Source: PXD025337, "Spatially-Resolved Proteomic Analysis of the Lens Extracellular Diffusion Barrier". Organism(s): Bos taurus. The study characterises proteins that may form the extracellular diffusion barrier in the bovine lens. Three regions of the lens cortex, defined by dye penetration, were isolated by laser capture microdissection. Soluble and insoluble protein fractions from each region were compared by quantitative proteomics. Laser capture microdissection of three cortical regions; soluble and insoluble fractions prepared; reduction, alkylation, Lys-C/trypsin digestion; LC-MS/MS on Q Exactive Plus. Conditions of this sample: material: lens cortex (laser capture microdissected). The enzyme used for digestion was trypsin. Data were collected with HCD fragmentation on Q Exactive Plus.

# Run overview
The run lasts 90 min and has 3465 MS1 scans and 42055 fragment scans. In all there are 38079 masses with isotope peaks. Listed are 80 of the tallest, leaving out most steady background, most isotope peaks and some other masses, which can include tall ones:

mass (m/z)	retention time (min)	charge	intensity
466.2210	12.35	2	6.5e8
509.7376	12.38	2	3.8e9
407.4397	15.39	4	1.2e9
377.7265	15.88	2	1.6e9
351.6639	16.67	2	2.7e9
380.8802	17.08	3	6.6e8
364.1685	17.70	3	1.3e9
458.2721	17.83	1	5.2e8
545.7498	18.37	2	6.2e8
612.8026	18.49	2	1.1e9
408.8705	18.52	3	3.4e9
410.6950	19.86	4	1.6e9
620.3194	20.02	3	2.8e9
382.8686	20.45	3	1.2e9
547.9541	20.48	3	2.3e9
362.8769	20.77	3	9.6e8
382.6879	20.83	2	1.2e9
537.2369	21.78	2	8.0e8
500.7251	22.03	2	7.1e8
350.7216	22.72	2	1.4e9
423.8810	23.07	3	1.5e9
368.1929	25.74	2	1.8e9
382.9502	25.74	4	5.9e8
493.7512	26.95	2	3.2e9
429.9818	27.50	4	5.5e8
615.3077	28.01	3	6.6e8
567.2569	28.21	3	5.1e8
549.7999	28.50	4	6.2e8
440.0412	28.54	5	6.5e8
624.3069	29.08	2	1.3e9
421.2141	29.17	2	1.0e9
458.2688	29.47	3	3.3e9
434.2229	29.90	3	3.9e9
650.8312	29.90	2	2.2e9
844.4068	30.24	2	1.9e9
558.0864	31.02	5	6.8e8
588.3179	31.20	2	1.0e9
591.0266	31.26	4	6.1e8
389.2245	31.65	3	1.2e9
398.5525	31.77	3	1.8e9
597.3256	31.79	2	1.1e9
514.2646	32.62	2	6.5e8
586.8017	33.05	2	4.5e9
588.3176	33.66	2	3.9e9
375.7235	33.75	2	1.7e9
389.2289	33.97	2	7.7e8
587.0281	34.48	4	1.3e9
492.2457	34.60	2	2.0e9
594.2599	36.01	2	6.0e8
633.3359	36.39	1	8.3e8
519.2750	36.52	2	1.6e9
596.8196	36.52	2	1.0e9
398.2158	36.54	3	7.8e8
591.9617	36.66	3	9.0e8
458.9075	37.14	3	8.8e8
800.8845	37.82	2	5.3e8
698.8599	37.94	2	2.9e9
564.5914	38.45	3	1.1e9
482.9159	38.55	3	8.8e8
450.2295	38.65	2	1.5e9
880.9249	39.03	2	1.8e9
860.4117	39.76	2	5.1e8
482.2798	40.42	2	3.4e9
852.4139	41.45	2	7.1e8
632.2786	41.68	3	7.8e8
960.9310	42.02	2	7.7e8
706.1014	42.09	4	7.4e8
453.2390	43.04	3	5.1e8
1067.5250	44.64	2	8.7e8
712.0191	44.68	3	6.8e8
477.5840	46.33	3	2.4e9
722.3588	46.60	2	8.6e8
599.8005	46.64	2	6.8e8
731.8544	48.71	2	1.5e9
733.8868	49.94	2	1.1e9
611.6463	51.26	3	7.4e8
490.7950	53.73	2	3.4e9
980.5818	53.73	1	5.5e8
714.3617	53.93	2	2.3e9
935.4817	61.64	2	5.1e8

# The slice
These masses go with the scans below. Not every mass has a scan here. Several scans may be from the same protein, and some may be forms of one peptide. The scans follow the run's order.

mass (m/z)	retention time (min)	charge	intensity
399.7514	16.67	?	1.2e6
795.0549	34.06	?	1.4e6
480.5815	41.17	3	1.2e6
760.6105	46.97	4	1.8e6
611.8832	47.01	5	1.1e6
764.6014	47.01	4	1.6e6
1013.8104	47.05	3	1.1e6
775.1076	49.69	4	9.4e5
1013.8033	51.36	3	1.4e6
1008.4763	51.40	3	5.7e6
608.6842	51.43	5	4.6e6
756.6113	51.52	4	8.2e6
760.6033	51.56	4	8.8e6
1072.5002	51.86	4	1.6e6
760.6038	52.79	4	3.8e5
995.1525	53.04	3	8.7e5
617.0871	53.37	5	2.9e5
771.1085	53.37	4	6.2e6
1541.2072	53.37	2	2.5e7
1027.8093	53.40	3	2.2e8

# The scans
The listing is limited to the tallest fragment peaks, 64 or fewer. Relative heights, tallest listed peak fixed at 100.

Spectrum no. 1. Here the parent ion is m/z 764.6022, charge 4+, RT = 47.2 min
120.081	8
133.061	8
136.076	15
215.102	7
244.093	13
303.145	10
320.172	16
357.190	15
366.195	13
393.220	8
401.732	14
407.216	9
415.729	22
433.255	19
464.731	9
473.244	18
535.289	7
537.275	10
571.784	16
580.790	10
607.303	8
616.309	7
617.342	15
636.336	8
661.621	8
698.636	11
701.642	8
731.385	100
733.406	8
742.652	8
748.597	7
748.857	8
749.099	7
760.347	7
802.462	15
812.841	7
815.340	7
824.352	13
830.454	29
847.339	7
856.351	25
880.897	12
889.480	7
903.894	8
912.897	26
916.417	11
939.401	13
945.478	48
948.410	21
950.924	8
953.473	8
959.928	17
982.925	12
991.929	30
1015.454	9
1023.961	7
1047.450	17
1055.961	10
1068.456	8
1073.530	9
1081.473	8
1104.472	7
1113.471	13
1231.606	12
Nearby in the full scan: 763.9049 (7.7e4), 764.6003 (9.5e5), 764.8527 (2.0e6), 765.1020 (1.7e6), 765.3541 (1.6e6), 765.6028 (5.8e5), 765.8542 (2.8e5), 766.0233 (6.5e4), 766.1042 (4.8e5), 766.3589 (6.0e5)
Sequence: YRLPSNVDQSALSC[Carbamidomethyl]SLSADGM[Oxidation]LTFSGPK plus a calcium ion in place of two protons (+37.947 Da), site not determined
Confidence in the match: good, 90%
Identified fragments: {"imm. F": 120.081, "imm. Y": 136.076, "VD internal": 215.102, "DQ internal": 244.093, "b2-NH3+": 303.145, "b2+": 320.172, "b6-H2O++": 357.190, "b6++": 366.195, "b7-NH3++": 407.216, "b7++": 415.729, "b3+": 433.255, "b8-NH3++": 464.731, "b8++": 473.244, "y5+": 535.289, "b9++": 537.275, "b10-H2O++": 571.784, "b10++": 580.790, "b11-H2O++": 607.303, "b11++": 616.309, "b5+": 617.342, "y6+": 636.336, "b6+": 731.385, "precursor-CH4SO++++": 748.597, "precursor-NH3++++": 760.347, "a7+": 802.462, "y15++": 812.841, "y16-CH4SO++": 824.352, "b7+": 830.454, "y16++": 856.351, "y17-CH4SO++": 880.897, "y9-CH4SO+": 889.480, "y17-H2O++": 903.894, "y17++": 912.897, "y18-CH4SO++": 916.417, "y18-H2O++": 939.401, "b8+": 945.478, "y18++": 948.410, "y9+": 953.473, "y19-CH4SO++": 959.928, "y19-H2O++": 982.925, "y19++": 991.929, "y20-CH4SO++": 1023.961, "y20-NH3++": 1047.450, "y20++": 1055.961, "b9+": 1073.530, "y21-CH4SO++": 1081.473, "y21-H2O++": 1104.472, "y21++": 1113.471, "b11+": 1231.606}

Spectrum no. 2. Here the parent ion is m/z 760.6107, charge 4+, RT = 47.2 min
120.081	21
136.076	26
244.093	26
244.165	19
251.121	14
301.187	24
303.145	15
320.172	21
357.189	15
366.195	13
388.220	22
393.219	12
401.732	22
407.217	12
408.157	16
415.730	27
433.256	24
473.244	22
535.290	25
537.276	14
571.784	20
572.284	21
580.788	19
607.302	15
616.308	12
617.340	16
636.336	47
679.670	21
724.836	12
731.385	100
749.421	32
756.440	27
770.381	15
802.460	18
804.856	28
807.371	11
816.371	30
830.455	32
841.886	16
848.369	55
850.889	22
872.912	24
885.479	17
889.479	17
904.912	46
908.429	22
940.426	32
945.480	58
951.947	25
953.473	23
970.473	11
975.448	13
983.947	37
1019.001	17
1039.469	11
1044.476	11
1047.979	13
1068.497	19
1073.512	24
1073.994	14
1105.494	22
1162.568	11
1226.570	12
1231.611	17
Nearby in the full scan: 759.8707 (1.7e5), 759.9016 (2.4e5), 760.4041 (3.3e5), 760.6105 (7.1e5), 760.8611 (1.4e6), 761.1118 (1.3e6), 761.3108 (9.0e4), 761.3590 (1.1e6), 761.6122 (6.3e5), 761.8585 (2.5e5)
Sequence: no confident match

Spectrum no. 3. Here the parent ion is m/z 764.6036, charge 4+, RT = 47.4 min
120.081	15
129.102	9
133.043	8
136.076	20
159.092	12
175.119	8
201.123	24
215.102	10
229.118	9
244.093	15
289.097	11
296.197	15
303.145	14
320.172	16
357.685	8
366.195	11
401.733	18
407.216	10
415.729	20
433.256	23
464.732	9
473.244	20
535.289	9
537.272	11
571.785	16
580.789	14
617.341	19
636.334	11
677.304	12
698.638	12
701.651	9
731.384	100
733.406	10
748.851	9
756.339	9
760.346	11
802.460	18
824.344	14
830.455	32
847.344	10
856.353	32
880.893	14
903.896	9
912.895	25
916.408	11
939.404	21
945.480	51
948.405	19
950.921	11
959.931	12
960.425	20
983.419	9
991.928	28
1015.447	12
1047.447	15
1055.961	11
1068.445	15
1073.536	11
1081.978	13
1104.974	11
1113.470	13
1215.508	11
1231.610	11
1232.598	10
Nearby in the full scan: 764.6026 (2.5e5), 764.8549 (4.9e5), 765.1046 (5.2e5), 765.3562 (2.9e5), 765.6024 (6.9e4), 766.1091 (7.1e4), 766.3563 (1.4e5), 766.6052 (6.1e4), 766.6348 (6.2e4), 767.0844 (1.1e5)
Sequence: YRLPSNVDQSALSC[Carbamidomethyl]SLSADGM[Oxidation]LTFSGPK with a potassium ion in place of a proton (+37.956 Da) (unlocalised)
Confidence in the match: tentative, 40%
Identified fragments: {"imm. F": 120.081, "y1-H2O+": 129.102, "imm. C(cam)": 133.043, "imm. Y": 136.076, "LS internal": 201.123, "VD internal": 215.102, "DQ internal": 244.093, "b2-NH3+": 303.145, "b2+": 320.172, "b6-NH3++": 357.685, "b6++": 366.195, "b7-NH3++": 407.216, "b7++": 415.729, "b3+": 433.256, "b8-NH3++": 464.732, "b8++": 473.244, "y5+": 535.289, "b9++": 537.272, "b10-H2O++": 571.785, "b10++": 580.789, "b5+": 617.341, "y6+": 636.334, "b6+": 731.384, "precursor-NH3++++": 760.346, "a7+": 802.460, "b7+": 830.455, "y16-H2O++": 847.344, "y16++": 856.353, "y17-H2O++": 903.896, "y17++": 912.895, "y18-H2O++": 939.404, "b8+": 945.480, "y19-CH4SO++": 959.931, "y19-CH4SO++ M+1": 960.425, "y19-NH3++": 983.419, "y19++": 991.928, "y20-NH3++": 1047.447, "y20++": 1055.961, "b9+": 1073.536, "y21-NH3++": 1104.974, "y21++": 1113.470, "b11+": 1231.610}

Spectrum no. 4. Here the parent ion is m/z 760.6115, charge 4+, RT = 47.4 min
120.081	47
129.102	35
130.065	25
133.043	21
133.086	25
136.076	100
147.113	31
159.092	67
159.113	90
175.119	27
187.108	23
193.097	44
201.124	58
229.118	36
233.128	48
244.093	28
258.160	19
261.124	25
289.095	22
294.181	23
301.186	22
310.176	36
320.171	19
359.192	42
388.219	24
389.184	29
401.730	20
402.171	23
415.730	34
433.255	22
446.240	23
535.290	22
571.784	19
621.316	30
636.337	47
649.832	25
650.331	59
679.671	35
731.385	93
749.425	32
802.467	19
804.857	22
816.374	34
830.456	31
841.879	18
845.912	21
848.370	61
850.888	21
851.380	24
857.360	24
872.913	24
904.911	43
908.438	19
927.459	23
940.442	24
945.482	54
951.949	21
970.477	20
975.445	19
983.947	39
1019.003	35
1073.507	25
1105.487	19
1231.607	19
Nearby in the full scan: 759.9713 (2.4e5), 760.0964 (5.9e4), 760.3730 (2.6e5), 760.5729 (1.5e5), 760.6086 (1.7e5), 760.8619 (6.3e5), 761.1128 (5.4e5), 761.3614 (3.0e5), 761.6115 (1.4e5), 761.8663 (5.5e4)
Compared with scan 1, the neutral mass is about 15.96 Da lighter. Shared peaks include that scan's b3+, b6+, b7+, b7++, b8+, b11+, y5+ and y6+. Moved by the same mass, divided by the ion's charge: that scan's y15++ to 804.857, y16++ to 848.370, y17++ to 904.911, y18++ to 940.442, y19++ to 983.947.
Sequence: YRLPSNVDQSALSC[Carbamidomethyl]SLSADGM[Oxidation]LTFSGPK and a sodium ion in place of a proton (+21.982 Da), position not fixed by the fragments
Confidence in the match: good, 90%
Identified fragments: {"imm. F": 120.081, "y1-H2O+": 129.102, "imm. C(cam)": 133.043, "imm. Y": 136.076, "y1+": 147.113, "LS internal": 201.124, "DQ internal": 244.093, "y3+": 301.186, "b2+": 320.171, "SALS internal": 359.192, "y4+": 388.219, "FSGP internal": 389.184, "b7++": 415.730, "b3+": 433.255, "y5+": 535.290, "b10-H2O++": 571.784, "y6+": 636.337, "b6+": 731.385, "y7+": 749.425, "y15++": 804.857, "y16-CH4SO++": 816.374, "b7+": 830.456, "y16++": 848.370, "y17-CH4SO++": 872.913, "y17++": 904.911, "y18-CH4SO++": 908.438, "b8-H2O+": 927.459, "y18++": 940.442, "b8+": 945.482, "y19-CH4SO++": 951.949, "y19-NH3++": 975.445, "y19++": 983.947, "y21++": 1105.487, "b11+": 1231.607}

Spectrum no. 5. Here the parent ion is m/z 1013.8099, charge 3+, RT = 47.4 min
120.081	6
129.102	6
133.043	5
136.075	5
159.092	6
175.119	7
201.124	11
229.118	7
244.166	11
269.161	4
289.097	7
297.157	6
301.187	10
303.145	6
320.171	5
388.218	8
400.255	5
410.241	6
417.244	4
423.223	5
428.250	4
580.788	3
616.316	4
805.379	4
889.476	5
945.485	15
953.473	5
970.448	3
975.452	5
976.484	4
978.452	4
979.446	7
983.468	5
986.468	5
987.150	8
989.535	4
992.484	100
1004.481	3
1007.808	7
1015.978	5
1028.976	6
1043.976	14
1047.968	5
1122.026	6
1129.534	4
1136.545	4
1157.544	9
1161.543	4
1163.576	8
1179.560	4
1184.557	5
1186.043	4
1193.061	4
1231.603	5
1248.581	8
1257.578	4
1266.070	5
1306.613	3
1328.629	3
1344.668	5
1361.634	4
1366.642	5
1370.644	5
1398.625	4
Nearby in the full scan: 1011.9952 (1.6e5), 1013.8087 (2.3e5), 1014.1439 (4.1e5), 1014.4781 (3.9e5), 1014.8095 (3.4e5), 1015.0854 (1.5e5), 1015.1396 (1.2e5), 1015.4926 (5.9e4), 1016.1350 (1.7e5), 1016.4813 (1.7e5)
Sequence: YRLPSNVDQSALSC[Carbamidomethyl]SLSADGM[Oxidation]LTFSGPK and a sodium ion in place of a proton (+21.982 Da), position not fixed by the fragments
Confidence in the match: tentative, 40%
Identified fragments: {"imm. F": 120.081, "y1-H2O+": 129.102, "imm. C(cam)": 133.043, "imm. Y": 136.075, "y2+": 244.166, "y3+": 301.187, "b2-NH3+": 303.145, "b2+": 320.171, "y4+": 388.218, "b10++": 580.788, "b11++": 616.316, "y9-CH4SO+": 889.476, "b8+": 945.485, "y9+": 953.473, "precursor-H2O+++": 1007.808, "y20-CH4SO++": 1015.978, "b19++": 1043.976, "y20++": 1047.968, "y12-CH4SO+": 1184.557, "b11+": 1231.603, "b12+": 1344.668, "y13+": 1361.634, "b26++": 1398.625}

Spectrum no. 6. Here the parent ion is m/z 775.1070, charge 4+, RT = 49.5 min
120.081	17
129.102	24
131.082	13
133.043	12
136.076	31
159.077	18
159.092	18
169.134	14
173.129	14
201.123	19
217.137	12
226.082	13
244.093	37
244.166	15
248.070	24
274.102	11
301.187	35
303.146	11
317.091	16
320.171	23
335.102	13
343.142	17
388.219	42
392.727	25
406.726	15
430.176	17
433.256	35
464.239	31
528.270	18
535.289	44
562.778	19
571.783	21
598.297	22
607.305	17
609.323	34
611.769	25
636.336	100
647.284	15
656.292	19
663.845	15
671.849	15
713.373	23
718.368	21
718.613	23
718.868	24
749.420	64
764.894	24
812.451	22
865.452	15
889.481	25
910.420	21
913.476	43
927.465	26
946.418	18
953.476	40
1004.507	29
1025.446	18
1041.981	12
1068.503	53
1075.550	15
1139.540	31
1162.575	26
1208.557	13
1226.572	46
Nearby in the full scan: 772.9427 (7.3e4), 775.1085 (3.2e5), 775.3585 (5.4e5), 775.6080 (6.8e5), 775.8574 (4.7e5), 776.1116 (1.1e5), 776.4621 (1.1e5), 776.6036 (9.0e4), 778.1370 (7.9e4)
Compared with scan 1, the neutral mass is about 42.02 Da heavier. Shared peaks include that scan's b2+, b3+, y5+, y6+ and y9+.
Sequence: YRLPS[Phospho]NVDQSALSC[Carbamidomethyl]SLSADGM[Oxidation]LTFSGPK
Confidence in the match: firm, 98%
Identified fragments: {"imm. F": 120.081, "y1-H2O+": 129.102, "SA-CO internal": 131.082, "imm. C(cam)": 133.043, "imm. Y": 136.076, "SA internal": 159.077, "LS-CO internal": 173.129, "LS internal": 201.123, "DQ internal": 244.093, "y2+": 244.166, "SC[Carbamidomethyl] internal": 248.070, "SAD internal": 274.102, "y3+": 301.187, "b2-NH3+": 303.146, "SC[Carbamidomethyl]S-H2O internal": 317.091, "b2+": 320.171, "SC[Carbamidomethyl]S internal": 335.102, "y4+": 388.219, "b7-H3PO4++": 406.726, "b3+": 433.256, "b8-H3PO4++": 464.239, "b9-H3PO4++": 528.270, "y5+": 535.289, "b10-H3PO4++": 571.783, "b11-H3PO4++": 607.305, "b10-H2O++": 611.769, "y6+": 636.336, "b11-H2O++": 647.284, "b11++": 656.292, "b12-H3PO4++": 663.845, "b6-H3PO4+": 713.373, "y7+": 749.420, "y9-CH4SO+": 889.481, "b7+": 910.420, "b8-H3PO4+": 927.465, "y9+": 953.476, "y10-CH4SO+": 1004.507, "b8+": 1025.446, "y10+": 1068.503, "y11-CH4SO+": 1075.550, "y11+": 1139.540, "y12-CH4SO+": 1162.575, "y12-H2O+": 1208.557, "y12+": 1226.572}

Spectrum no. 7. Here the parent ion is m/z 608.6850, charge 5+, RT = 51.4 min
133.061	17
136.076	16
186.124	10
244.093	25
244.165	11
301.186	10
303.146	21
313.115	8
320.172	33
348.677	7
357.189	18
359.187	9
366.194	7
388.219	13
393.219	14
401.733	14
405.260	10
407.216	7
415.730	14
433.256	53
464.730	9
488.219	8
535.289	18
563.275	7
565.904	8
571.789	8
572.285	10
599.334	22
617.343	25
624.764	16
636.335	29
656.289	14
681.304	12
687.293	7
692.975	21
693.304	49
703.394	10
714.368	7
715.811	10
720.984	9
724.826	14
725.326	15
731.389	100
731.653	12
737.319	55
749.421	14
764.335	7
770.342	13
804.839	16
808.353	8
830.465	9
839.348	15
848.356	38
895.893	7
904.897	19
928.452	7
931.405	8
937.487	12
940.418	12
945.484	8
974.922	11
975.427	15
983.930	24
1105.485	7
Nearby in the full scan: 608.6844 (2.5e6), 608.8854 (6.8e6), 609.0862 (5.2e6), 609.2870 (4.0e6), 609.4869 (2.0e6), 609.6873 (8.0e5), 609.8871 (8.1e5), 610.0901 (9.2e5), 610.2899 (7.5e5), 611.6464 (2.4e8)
Same neutral mass as scan 4, in a different charge state, but 4 min later. A modification may sit on another residue here, which would move the fragments between the two sites. Shared peaks include scan 4's y5+, y6+, y7+, y15++, y16++, y17++, y19++ and y21++.
Sequence: YRLPSNVDQSALSC[Carbamidomethyl]SLSADGMLTFSGPK with a potassium ion in place of a proton (+37.956 Da) (unlocalised)
Confidence in the match: good, 90%
Identified fragments: {"imm. Y": 136.076, "DQ internal": 244.093, "y2+": 244.165, "y3+": 301.186, "b2-NH3+": 303.146, "b2+": 320.172, "b6-H2O++": 357.189, "b6++": 366.194, "y4+": 388.219, "a3+": 405.260, "b7-NH3++": 407.216, "b7++": 415.730, "b3+": 433.256, "b8-NH3++": 464.730, "y5+": 535.289, "b10-H2O++": 571.789, "b10-NH3++": 572.285, "b5-H2O+": 599.334, "b5+": 617.343, "y12++": 624.764, "y6+": 636.335, "y13++": 681.304, "b6-NH3+": 714.368, "y14-H2O++": 715.811, "y14++": 724.826, "y14++ M+1": 725.326, "b6+": 731.389, "y7+": 749.421, "y15++": 804.839, "b7+": 830.465, "y16-H2O++": 839.348, "y16++": 848.356, "y17-H2O++": 895.893, "y17++": 904.897, "b8-NH3+": 928.452, "y18-H2O++": 931.405, "y9+": 937.487, "y18++": 940.418, "b8+": 945.484, "y19-H2O++": 974.922, "y19-NH3++": 975.427, "y19++": 983.930, "y21++": 1105.485}

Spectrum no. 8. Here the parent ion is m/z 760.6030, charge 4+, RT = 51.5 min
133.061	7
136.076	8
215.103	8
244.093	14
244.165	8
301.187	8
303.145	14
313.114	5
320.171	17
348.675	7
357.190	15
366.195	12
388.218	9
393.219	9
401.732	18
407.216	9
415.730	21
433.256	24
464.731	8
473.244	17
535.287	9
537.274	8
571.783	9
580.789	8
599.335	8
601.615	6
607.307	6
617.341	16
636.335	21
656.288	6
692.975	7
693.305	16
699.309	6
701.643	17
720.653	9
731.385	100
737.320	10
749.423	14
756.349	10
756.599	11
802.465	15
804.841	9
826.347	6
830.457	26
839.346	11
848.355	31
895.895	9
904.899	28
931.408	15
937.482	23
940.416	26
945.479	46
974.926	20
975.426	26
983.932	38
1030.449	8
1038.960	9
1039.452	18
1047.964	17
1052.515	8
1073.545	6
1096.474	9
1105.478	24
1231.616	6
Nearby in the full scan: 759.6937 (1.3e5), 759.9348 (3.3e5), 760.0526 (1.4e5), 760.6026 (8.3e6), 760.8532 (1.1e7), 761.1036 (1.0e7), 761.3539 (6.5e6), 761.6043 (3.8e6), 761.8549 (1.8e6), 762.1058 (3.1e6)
Against scan 1, the neutral mass is about 16.00 Da lighter. Recurring here: that scan's b8+, b8++, b9+, b9++, b10++, b11+, y5+ and y6+. Shifted by that mass, divided by the ion's charge: that scan's y9+ to 937.482, y15++ to 804.841, y16++ to 848.355, y17++ to 904.899, y18++ to 940.416.
Sequence: YRLPSNVDQSALSC[Carbamidomethyl]SLSADGMLTFSGPK plus a calcium ion in place of two protons (+37.947 Da), site not determined
Confidence in the match: good, 90%
Identified fragments: {"imm. Y": 136.076, "VD internal": 215.103, "DQ internal": 244.093, "y2+": 244.165, "y3+": 301.187, "b2-NH3+": 303.145, "b2+": 320.171, "b6-H2O++": 357.190, "b6++": 366.195, "y4+": 388.218, "b7-NH3++": 407.216, "b7++": 415.730, "b3+": 433.256, "b8-NH3++": 464.731, "b8++": 473.244, "y5+": 535.287, "b9++": 537.274, "b10-H2O++": 571.783, "b10++": 580.789, "b5-H2O+": 599.335, "b11-H2O++": 607.307, "b5+": 617.341, "y6+": 636.335, "b6+": 731.385, "y7+": 749.423, "precursor-NH3++++": 756.349, "precursor-NH3++++ M+1": 756.599, "y15++": 804.841, "b7+": 830.457, "y16-H2O++": 839.346, "y16++": 848.355, "y17-H2O++": 895.895, "y17++": 904.899, "y18-H2O++": 931.408, "y9+": 937.482, "y18++": 940.416, "b8+": 945.479, "y19-H2O++": 974.926, "y19-NH3++": 975.426, "y19++": 983.932, "y20-H2O++": 1038.960, "y20-NH3++": 1039.452, "y20++": 1047.964, "b9+": 1073.545, "y21-H2O++": 1096.474, "y21++": 1105.478, "b11+": 1231.616}

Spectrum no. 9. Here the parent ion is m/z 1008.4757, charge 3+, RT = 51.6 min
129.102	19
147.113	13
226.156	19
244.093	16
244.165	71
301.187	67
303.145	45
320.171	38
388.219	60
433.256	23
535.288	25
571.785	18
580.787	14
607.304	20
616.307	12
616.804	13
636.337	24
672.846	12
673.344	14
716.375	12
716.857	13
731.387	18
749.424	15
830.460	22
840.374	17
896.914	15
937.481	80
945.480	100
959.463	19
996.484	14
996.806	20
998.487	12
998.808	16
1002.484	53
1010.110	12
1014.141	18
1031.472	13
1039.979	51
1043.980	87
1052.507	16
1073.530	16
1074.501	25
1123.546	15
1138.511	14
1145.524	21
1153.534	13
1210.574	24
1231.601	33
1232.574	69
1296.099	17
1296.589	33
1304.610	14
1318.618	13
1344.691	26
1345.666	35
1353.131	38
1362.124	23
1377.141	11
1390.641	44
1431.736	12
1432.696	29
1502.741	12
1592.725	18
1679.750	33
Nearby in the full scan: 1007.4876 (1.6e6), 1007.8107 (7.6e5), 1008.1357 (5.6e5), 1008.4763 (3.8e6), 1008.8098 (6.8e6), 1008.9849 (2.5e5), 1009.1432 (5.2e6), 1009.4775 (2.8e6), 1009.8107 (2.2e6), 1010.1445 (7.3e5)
Compared with scan 4, the neutral mass is about 16.01 Da lighter. Recurring here: that scan's b8+, b11+, y1+, y3+, y4+, y5+, y6+ and y7+. Shifted by that mass, divided by the ion's charge: scan 4's y16++ to 840.374, y17++ to 896.914.
Sequence: YRLPSNVDQSALSC[Carbamidomethyl]SLSADGMLTFSGPK with a sodium ion in place of a proton (+21.982 Da) (unlocalised)
Confidence in the match: good, 90%
Identified fragments: {"y1-H2O+": 129.102, "y1+": 147.113, "y2-H2O+": 226.156, "DQ internal": 244.093, "y2+": 244.165, "y3+": 301.187, "b2-NH3+": 303.145, "b2+": 320.171, "y4+": 388.219, "b3+": 433.256, "y5+": 535.288, "b10-H2O++": 571.785, "b10++": 580.787, "b11-H2O++": 607.304, "b11++": 616.307, "b11++ M+1": 616.804, "y6+": 636.337, "b12++": 672.846, "b12++ M+1": 673.344, "b13++": 716.375, "b6+": 731.387, "y7+": 749.424, "b7+": 830.460, "y16++": 840.374, "y17++": 896.914, "y9+": 937.481, "b8+": 945.480, "precursor-H2O+++": 1002.484, "y20-NH3++": 1031.472, "y20++": 1039.979, "b19++": 1043.980, "b9+": 1073.530, "y10+": 1074.501, "y22-NH3++": 1138.511, "y11+": 1145.524, "b11+": 1231.601, "y12+": 1232.574, "y25++": 1296.099, "b24++": 1318.618, "b12+": 1344.691, "y13+": 1345.666, "b25-H2O++": 1353.131, "b25++": 1362.124, "b26++": 1390.641, "b13+": 1431.736, "y14+": 1432.696, "y15+": 1592.725, "y16+": 1679.750}

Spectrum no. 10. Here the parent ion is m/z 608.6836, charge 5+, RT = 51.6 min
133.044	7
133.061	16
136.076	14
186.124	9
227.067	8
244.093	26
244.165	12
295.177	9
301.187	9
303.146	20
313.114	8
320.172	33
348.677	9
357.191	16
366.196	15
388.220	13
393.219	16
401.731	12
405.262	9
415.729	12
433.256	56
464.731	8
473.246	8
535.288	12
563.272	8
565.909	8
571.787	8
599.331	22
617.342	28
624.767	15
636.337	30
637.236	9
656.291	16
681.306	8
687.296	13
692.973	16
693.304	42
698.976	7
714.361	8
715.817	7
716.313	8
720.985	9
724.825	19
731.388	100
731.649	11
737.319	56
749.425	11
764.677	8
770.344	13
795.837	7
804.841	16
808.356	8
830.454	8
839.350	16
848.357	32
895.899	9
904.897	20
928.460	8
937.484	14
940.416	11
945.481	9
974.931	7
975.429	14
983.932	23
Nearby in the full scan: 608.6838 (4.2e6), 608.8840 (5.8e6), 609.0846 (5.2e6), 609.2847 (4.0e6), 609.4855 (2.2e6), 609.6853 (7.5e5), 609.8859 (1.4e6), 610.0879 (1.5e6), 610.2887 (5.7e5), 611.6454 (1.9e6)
Same neutral mass as scan 8, in a different charge state and at about the same time. Recurring here: that scan's y6+, y7+, y9+, y15++, y16++, y17++, y18++ and y19++.
Sequence: YRLPSNVDQSALSC[Carbamidomethyl]SLSADGMLTFSGPK with a calcium ion in place of two protons (+37.947 Da); the site is not settled
Confidence in the match: good, 90%
Identified fragments: {"imm. C(cam)": 133.044, "imm. Y": 136.076, "DQ internal": 244.093, "y2+": 244.165, "y3+": 301.187, "b2-NH3+": 303.146, "b2+": 320.172, "b6-H2O++": 357.191, "b6++": 366.196, "y4+": 388.220, "a3+": 405.262, "b7++": 415.729, "b3+": 433.256, "b8-NH3++": 464.731, "b8++": 473.246, "y5+": 535.288, "b10-H2O++": 571.787, "b5-H2O+": 599.331, "b5+": 617.342, "y12++": 624.767, "y6+": 636.337, "y13++": 681.306, "b6-NH3+": 714.361, "y14-H2O++": 715.817, "y14-NH3++": 716.313, "y14++": 724.825, "b6+": 731.388, "y7+": 749.425, "y15-H2O++": 795.837, "y15++": 804.841, "b7+": 830.454, "y16-H2O++": 839.350, "y16++": 848.357, "y17-H2O++": 895.899, "y17++": 904.897, "b8-NH3+": 928.460, "y9+": 937.484, "y18++": 940.416, "b8+": 945.481, "y19-H2O++": 974.931, "y19-NH3++": 975.429, "y19++": 983.932}

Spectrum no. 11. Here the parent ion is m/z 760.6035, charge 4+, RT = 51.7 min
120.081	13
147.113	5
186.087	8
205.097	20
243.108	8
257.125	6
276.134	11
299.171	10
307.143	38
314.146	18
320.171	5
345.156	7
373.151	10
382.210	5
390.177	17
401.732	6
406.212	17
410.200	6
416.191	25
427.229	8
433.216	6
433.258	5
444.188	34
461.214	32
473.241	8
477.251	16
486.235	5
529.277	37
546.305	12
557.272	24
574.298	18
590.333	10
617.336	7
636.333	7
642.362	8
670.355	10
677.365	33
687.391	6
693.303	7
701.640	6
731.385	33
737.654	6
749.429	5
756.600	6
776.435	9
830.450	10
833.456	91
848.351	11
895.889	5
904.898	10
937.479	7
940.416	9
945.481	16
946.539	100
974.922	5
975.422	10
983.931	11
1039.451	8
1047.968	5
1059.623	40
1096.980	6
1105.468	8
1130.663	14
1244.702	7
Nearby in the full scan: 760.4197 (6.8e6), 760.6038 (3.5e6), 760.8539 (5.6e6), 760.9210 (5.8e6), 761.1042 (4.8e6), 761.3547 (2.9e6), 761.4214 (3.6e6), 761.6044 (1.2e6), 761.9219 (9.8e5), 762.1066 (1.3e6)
The same precursor as scan 8 and at about the same time. Shared peaks include that scan's y7+, y9+, y16++, y17++, y18++, y19++, y20++ and y21++.
Sequence: YRLPSNVDQSALSC[Carbamidomethyl]SLSADGMLTFSGPK and a calcium ion in place of two protons (+37.947 Da), position not fixed by the fragments
Confidence in the match: good, 90%
Identified fragments: {"imm. F": 120.081, "y1+": 147.113, "b2+": 320.171, "b3+": 433.258, "b8++": 473.241, "b5+": 617.336, "y6+": 636.333, "b6+": 731.385, "y7+": 749.429, "b7+": 830.450, "y16++": 848.351, "y17-H2O++": 895.889, "y17++": 904.898, "y9+": 937.479, "y18++": 940.416, "b8+": 945.481, "y19-H2O++": 974.922, "y19-NH3++": 975.422, "y19++": 983.931, "y20-NH3++": 1039.451, "y20++": 1047.968, "y21++": 1105.468}

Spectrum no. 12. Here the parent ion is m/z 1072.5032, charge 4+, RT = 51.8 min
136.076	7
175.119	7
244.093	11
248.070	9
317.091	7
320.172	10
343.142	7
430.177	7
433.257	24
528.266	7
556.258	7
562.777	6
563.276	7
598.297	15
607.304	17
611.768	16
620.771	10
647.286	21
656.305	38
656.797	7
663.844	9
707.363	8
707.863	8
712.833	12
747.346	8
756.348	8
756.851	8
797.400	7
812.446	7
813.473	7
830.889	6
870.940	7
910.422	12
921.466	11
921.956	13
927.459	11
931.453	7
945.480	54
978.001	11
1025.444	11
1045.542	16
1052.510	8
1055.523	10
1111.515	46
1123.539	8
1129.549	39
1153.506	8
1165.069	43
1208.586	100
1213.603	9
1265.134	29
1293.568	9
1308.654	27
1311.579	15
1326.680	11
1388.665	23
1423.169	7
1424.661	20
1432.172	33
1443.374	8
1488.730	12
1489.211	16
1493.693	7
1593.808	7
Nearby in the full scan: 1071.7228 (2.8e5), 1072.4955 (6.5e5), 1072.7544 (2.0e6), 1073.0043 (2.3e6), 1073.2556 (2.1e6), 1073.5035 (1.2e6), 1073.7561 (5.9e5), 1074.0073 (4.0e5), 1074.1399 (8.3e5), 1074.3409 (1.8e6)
Relative to scan 6, this peptide measures about 1189.58 Da heavier. Recurring here: scan 6's b2+, b3+, b7+ and b8+.
Sequence: YRLPS[Phospho]NVDQSALSC[Carbamidomethyl]SLSADGMLTFSGPKIPSGVDAGHSER
Confidence in the match: good, 95%
Identified fragments: {"imm. Y": 136.076, "y1+": 175.119, "DQ internal": 244.093, "SC[Carbamidomethyl] internal": 248.070, "b2+": 320.172, "b3+": 433.257, "b9-H3PO4++": 528.266, "y11++": 556.258, "b11-H3PO4++": 607.304, "b10-H2O++": 611.768, "b10++": 620.771, "b11-H2O++": 647.286, "y6+": 656.305, "b12-H3PO4++": 663.844, "b13-H3PO4++": 707.363, "b13-H3PO4++ M+1": 707.863, "b12++": 712.833, "b13-H2O++": 747.346, "b13++": 756.348, "b13++ M+1": 756.851, "y16++": 797.400, "b7-H3PO4+": 812.446, "b15-H3PO4++": 830.889, "y17++": 870.940, "b7+": 910.422, "y18++": 921.466, "b8-H3PO4+": 927.459, "y19++": 978.001, "b8+": 1025.444, "b20-H3PO4++": 1052.510, "b9-H3PO4+": 1055.523, "y11+": 1111.515, "y22++": 1129.549, "b9+": 1153.506, "y23++": 1165.069, "y24++": 1208.586, "b11-H3PO4+": 1213.603, "y25++": 1265.134, "b11-H2O+": 1293.568, "y26++": 1308.654, "b11+": 1311.579, "b12-H3PO4+": 1326.680, "y27++": 1388.665, "y28-H2O++": 1423.169, "b12+": 1424.661, "y28++": 1432.172, "y29++": 1488.730, "b13-H2O+": 1493.693, "y16+": 1593.808}

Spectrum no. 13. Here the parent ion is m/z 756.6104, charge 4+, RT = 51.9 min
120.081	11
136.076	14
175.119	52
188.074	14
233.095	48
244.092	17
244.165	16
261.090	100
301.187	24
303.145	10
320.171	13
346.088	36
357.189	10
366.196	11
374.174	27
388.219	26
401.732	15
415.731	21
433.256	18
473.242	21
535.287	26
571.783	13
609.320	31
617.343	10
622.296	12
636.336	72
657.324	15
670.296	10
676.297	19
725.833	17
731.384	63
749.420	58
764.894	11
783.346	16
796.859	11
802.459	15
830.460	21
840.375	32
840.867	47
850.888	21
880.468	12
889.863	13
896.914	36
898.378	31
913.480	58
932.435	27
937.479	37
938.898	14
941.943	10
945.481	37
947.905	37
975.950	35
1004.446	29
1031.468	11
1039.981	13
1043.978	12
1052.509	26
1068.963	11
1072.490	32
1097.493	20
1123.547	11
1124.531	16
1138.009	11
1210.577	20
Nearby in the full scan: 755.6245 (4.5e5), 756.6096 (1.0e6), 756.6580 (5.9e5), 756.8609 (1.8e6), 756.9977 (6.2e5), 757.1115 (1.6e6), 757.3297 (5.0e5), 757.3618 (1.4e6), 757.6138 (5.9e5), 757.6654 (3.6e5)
The same neutral mass and time as scan 9, whose y4+, y5+, y6+, y7+, y9+, y16++, y17++ and y20++ are here too. So this is probably the same peptide, although on its own this scan gives no match.
Sequence: unidentified

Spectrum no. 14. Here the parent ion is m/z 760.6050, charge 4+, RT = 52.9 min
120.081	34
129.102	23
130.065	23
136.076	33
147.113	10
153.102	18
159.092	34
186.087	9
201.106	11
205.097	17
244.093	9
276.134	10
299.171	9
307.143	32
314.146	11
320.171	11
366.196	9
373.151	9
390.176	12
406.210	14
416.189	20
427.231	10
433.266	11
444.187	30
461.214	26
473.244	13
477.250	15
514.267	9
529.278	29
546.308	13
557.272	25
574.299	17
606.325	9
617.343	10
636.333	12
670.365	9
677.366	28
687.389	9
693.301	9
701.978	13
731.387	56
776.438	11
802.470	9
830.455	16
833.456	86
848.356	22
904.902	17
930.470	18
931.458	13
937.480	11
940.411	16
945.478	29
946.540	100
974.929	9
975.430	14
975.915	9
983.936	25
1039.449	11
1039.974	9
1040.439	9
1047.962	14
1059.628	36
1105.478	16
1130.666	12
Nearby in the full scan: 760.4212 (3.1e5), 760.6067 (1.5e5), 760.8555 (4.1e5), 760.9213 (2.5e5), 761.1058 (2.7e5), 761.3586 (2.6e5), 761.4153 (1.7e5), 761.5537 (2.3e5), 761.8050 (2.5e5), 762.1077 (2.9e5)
Sequence: YRLPSNVDQSALSC[Carbamidomethyl]SLSADGMLTFSGPK and a potassium ion in place of a proton (+37.956 Da), position not fixed by the fragments
Confidence in the match: tentative, 40%
Identified fragments: {"imm. F": 120.081, "y1-H2O+": 129.102, "imm. Y": 136.076, "y1+": 147.113, "b2+": 320.171, "b6++": 366.196, "b8++": 473.244, "b5+": 617.343, "y6+": 636.333, "b6+": 731.387, "b7+": 830.455, "y16++": 848.356, "y17++": 904.902, "y9+": 937.480, "y18++": 940.411, "b8+": 945.478, "y19-H2O++": 974.929, "y19-NH3++": 975.430, "y19++": 983.936, "y20-NH3++": 1039.449, "y20++": 1047.962, "y21++": 1105.478}

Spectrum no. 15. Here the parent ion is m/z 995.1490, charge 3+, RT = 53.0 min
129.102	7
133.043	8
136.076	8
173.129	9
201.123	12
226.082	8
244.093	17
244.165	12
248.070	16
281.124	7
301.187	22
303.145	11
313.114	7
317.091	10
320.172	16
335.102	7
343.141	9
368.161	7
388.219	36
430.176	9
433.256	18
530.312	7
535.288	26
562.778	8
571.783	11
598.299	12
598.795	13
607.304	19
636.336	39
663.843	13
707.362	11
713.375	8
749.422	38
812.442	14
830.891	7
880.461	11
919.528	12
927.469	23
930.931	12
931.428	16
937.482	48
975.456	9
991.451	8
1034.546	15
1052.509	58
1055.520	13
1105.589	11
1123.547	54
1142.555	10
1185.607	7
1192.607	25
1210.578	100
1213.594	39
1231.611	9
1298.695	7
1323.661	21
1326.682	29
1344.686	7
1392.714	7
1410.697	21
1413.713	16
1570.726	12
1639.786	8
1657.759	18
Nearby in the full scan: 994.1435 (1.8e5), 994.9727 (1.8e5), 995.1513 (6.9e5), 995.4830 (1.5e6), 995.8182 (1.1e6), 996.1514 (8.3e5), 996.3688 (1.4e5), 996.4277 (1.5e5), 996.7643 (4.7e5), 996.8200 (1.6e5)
Compared with scan 9, this peptide measures about 39.98 Da lighter. Recurring here: that scan's b3+, y2+, y3+, y4+, y5+, y6+, y7+ and y9+.
Sequence: YRLPS[Dehydrated]NVDQSALSC[Carbamidomethyl]SLSADGMLTFSGPK
Confidence in the match: good, 85%
Identified fragments: {"y1-H2O+": 129.102, "imm. C(cam)": 133.043, "imm. Y": 136.076, "LS-CO internal": 173.129, "LS internal": 201.123, "DQ internal": 244.093, "y2+": 244.165, "SC[Carbamidomethyl] internal": 248.070, "PS[Dehydrated]N internal": 281.124, "y3+": 301.187, "b2-NH3+": 303.145, "SC[Carbamidomethyl]S-H2O internal": 317.091, "b2+": 320.172, "SC[Carbamidomethyl]S internal": 335.102, "y4+": 388.219, "b3+": 433.256, "b4+": 530.312, "y5+": 535.288, "b10-H2O++": 562.778, "b10++": 571.783, "b11-H2O++": 598.299, "b11-H2O++ M+1": 598.795, "b11++": 607.304, "y6+": 636.336, "b12++": 663.843, "b13++": 707.362, "b6+": 713.375, "y7+": 749.422, "b7+": 812.442, "b15++": 830.891, "y8+": 880.461, "b8+": 927.469, "y9+": 937.482, "y10+": 1052.509, "b9+": 1055.520, "y11+": 1123.547, "b10+": 1142.555, "a11+": 1185.607, "y12+": 1210.578, "b11+": 1213.594, "y13+": 1323.661, "b12+": 1326.682, "y14+": 1410.697, "b13+": 1413.713, "y15+": 1570.726, "y16+": 1657.759}

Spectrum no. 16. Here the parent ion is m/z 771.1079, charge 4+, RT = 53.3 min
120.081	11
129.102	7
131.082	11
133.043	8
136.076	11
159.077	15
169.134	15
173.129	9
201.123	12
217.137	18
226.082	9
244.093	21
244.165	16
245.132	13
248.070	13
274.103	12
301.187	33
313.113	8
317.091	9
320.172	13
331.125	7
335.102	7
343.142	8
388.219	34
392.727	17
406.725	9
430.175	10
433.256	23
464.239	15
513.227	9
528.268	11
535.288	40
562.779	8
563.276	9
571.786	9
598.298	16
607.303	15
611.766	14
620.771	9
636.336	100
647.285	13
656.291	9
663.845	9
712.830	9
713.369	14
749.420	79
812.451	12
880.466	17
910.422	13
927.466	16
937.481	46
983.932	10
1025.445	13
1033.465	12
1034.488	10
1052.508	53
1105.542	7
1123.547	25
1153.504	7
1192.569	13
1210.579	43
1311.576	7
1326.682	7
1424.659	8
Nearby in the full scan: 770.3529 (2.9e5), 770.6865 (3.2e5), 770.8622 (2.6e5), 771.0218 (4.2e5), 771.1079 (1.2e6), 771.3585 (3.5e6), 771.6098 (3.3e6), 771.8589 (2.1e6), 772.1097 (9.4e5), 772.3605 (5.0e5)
Compared with scan 6, the neutral mass is about 16.00 Da lighter. Shared peaks include that scan's b8+, b11++, y2+, y3+, y4+, y5+, y6+ and y7+. Shifted by that mass: scan 6's y9+ to 937.481, y10+ to 1052.508, y11+ to 1123.547, y12+ to 1210.579.
Sequence: YRLPS[Phospho]NVDQSALSC[Carbamidomethyl]SLSADGMLTFSGPK
Confidence in the match: firm, 98%
Identified fragments: {"imm. F": 120.081, "y1-H2O+": 129.102, "SA-CO internal": 131.082, "imm. C(cam)": 133.043, "imm. Y": 136.076, "SA internal": 159.077, "LS-CO internal": 173.129, "LS internal": 201.123, "ML-CO internal": 217.137, "DQ internal": 244.093, "y2+": 244.165, "ML internal": 245.132, "SC[Carbamidomethyl] internal": 248.070, "SAD internal": 274.103, "y3+": 301.187, "DQS-H2O internal": 313.113, "SC[Carbamidomethyl]S-H2O internal": 317.091, "b2+": 320.172, "DQS internal": 331.125, "SC[Carbamidomethyl]S internal": 335.102, "y4+": 388.219, "b7-H3PO4++": 406.725, "b3+": 433.256, "b8-H3PO4++": 464.239, "b8++": 513.227, "b9-H3PO4++": 528.268, "y5+": 535.288, "b10-H3PO4++": 571.786, "b11-H3PO4++": 607.303, "b10-H2O++": 611.766, "b10++": 620.771, "y6+": 636.336, "b11-H2O++": 647.285, "b11++": 656.291, "b12-H3PO4++": 663.845, "b12++": 712.830, "b6-H3PO4+": 713.369, "y7+": 749.420, "y8+": 880.466, "b7+": 910.422, "b8-H3PO4+": 927.466, "y9+": 937.481, "b8+": 1025.445, "y10+": 1052.508, "y11-H2O+": 1105.542, "y11+": 1123.547, "b9+": 1153.504, "y12-H2O+": 1192.569, "y12+": 1210.579, "b11+": 1311.576, "b12-H3PO4+": 1326.682, "b12+": 1424.659}

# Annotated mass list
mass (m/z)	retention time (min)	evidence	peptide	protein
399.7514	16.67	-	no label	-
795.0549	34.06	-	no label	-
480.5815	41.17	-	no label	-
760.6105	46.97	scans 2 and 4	YRLPSNVDQSALSC[Carbamidomethyl]SLSADGM[Oxidation]LTFSGPK and a sodium ion in place of a proton (+21.982 Da), position not fixed by the fragments	CRYAA
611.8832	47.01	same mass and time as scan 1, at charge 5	YRLPSNVDQSALSC[Carbamidomethyl]SLSADGM[Oxidation]LTFSGPK, carrying a calcium ion in place of two protons (+37.947 Da) at an undetermined site	CRYAA
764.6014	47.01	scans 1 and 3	YRLPSNVDQSALSC[Carbamidomethyl]SLSADGM[Oxidation]LTFSGPK plus a calcium ion in place of two protons (+37.947 Da), site not determined	CRYAA
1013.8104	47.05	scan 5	YRLPSNVDQSALSC[Carbamidomethyl]SLSADGM[Oxidation]LTFSGPK with a sodium ion in place of a proton (+21.982 Da); the site is not settled (only a guess)	CRYAA, if the peptide is right
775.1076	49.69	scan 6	YRLPS[Phospho]NVDQSALSC[Carbamidomethyl]SLSADGM[Oxidation]LTFSGPK	CRYAA
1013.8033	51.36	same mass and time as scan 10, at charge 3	YRLPSNVDQSALSC[Carbamidomethyl]SLSADGMLTFSGPK with a calcium ion in place of two protons (+37.947 Da) (unlocalised)	CRYAA
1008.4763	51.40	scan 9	YRLPSNVDQSALSC[Carbamidomethyl]SLSADGMLTFSGPK and a sodium ion in place of a proton (+21.982 Da), position not fixed by the fragments	CRYAA
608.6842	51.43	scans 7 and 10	YRLPSNVDQSALSC[Carbamidomethyl]SLSADGMLTFSGPK with a potassium ion in place of a proton (+37.956 Da); the site is not settled	CRYAA
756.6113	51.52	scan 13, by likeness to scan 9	YRLPSNVDQSALSC[Carbamidomethyl]SLSADGMLTFSGPK with a sodium ion in place of a proton (+21.982 Da); the site is not settled	CRYAA
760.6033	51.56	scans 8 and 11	YRLPSNVDQSALSC[Carbamidomethyl]SLSADGMLTFSGPK plus a calcium ion in place of two protons (+37.947 Da), site not determined	CRYAA
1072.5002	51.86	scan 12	YRLPS[Phospho]NVDQSALSC[Carbamidomethyl]SLSADGMLTFSGPKIPSGVDAGHSER	CRYAA
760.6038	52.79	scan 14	YRLPSNVDQSALSC[Carbamidomethyl]SLSADGMLTFSGPK + a potassium ion in place of a proton (+37.956 Da) (site open) (only a guess)	CRYAA, if the peptide is right
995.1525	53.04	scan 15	YRLPS[Dehydrated]NVDQSALSC[Carbamidomethyl]SLSADGMLTFSGPK	CRYAA
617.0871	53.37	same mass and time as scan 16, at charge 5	YRLPS[Phospho]NVDQSALSC[Carbamidomethyl]SLSADGMLTFSGPK	CRYAA
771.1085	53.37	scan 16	YRLPS[Phospho]NVDQSALSC[Carbamidomethyl]SLSADGMLTFSGPK	CRYAA
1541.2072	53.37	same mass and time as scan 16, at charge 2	YRLPS[Phospho]NVDQSALSC[Carbamidomethyl]SLSADGMLTFSGPK	CRYAA
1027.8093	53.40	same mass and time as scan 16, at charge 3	YRLPS[Phospho]NVDQSALSC[Carbamidomethyl]SLSADGMLTFSGPK	CRYAA

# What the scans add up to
- Scans 1, 4, 6, 7, 8, 9, 10, 11, 12, 15 and 16: 2 peptides of Alpha-crystallin A chain (CRYAA, P02470). These scans cover residues 118-157 of its 173 residues. Scans 3, 5 and 14 may belong here too.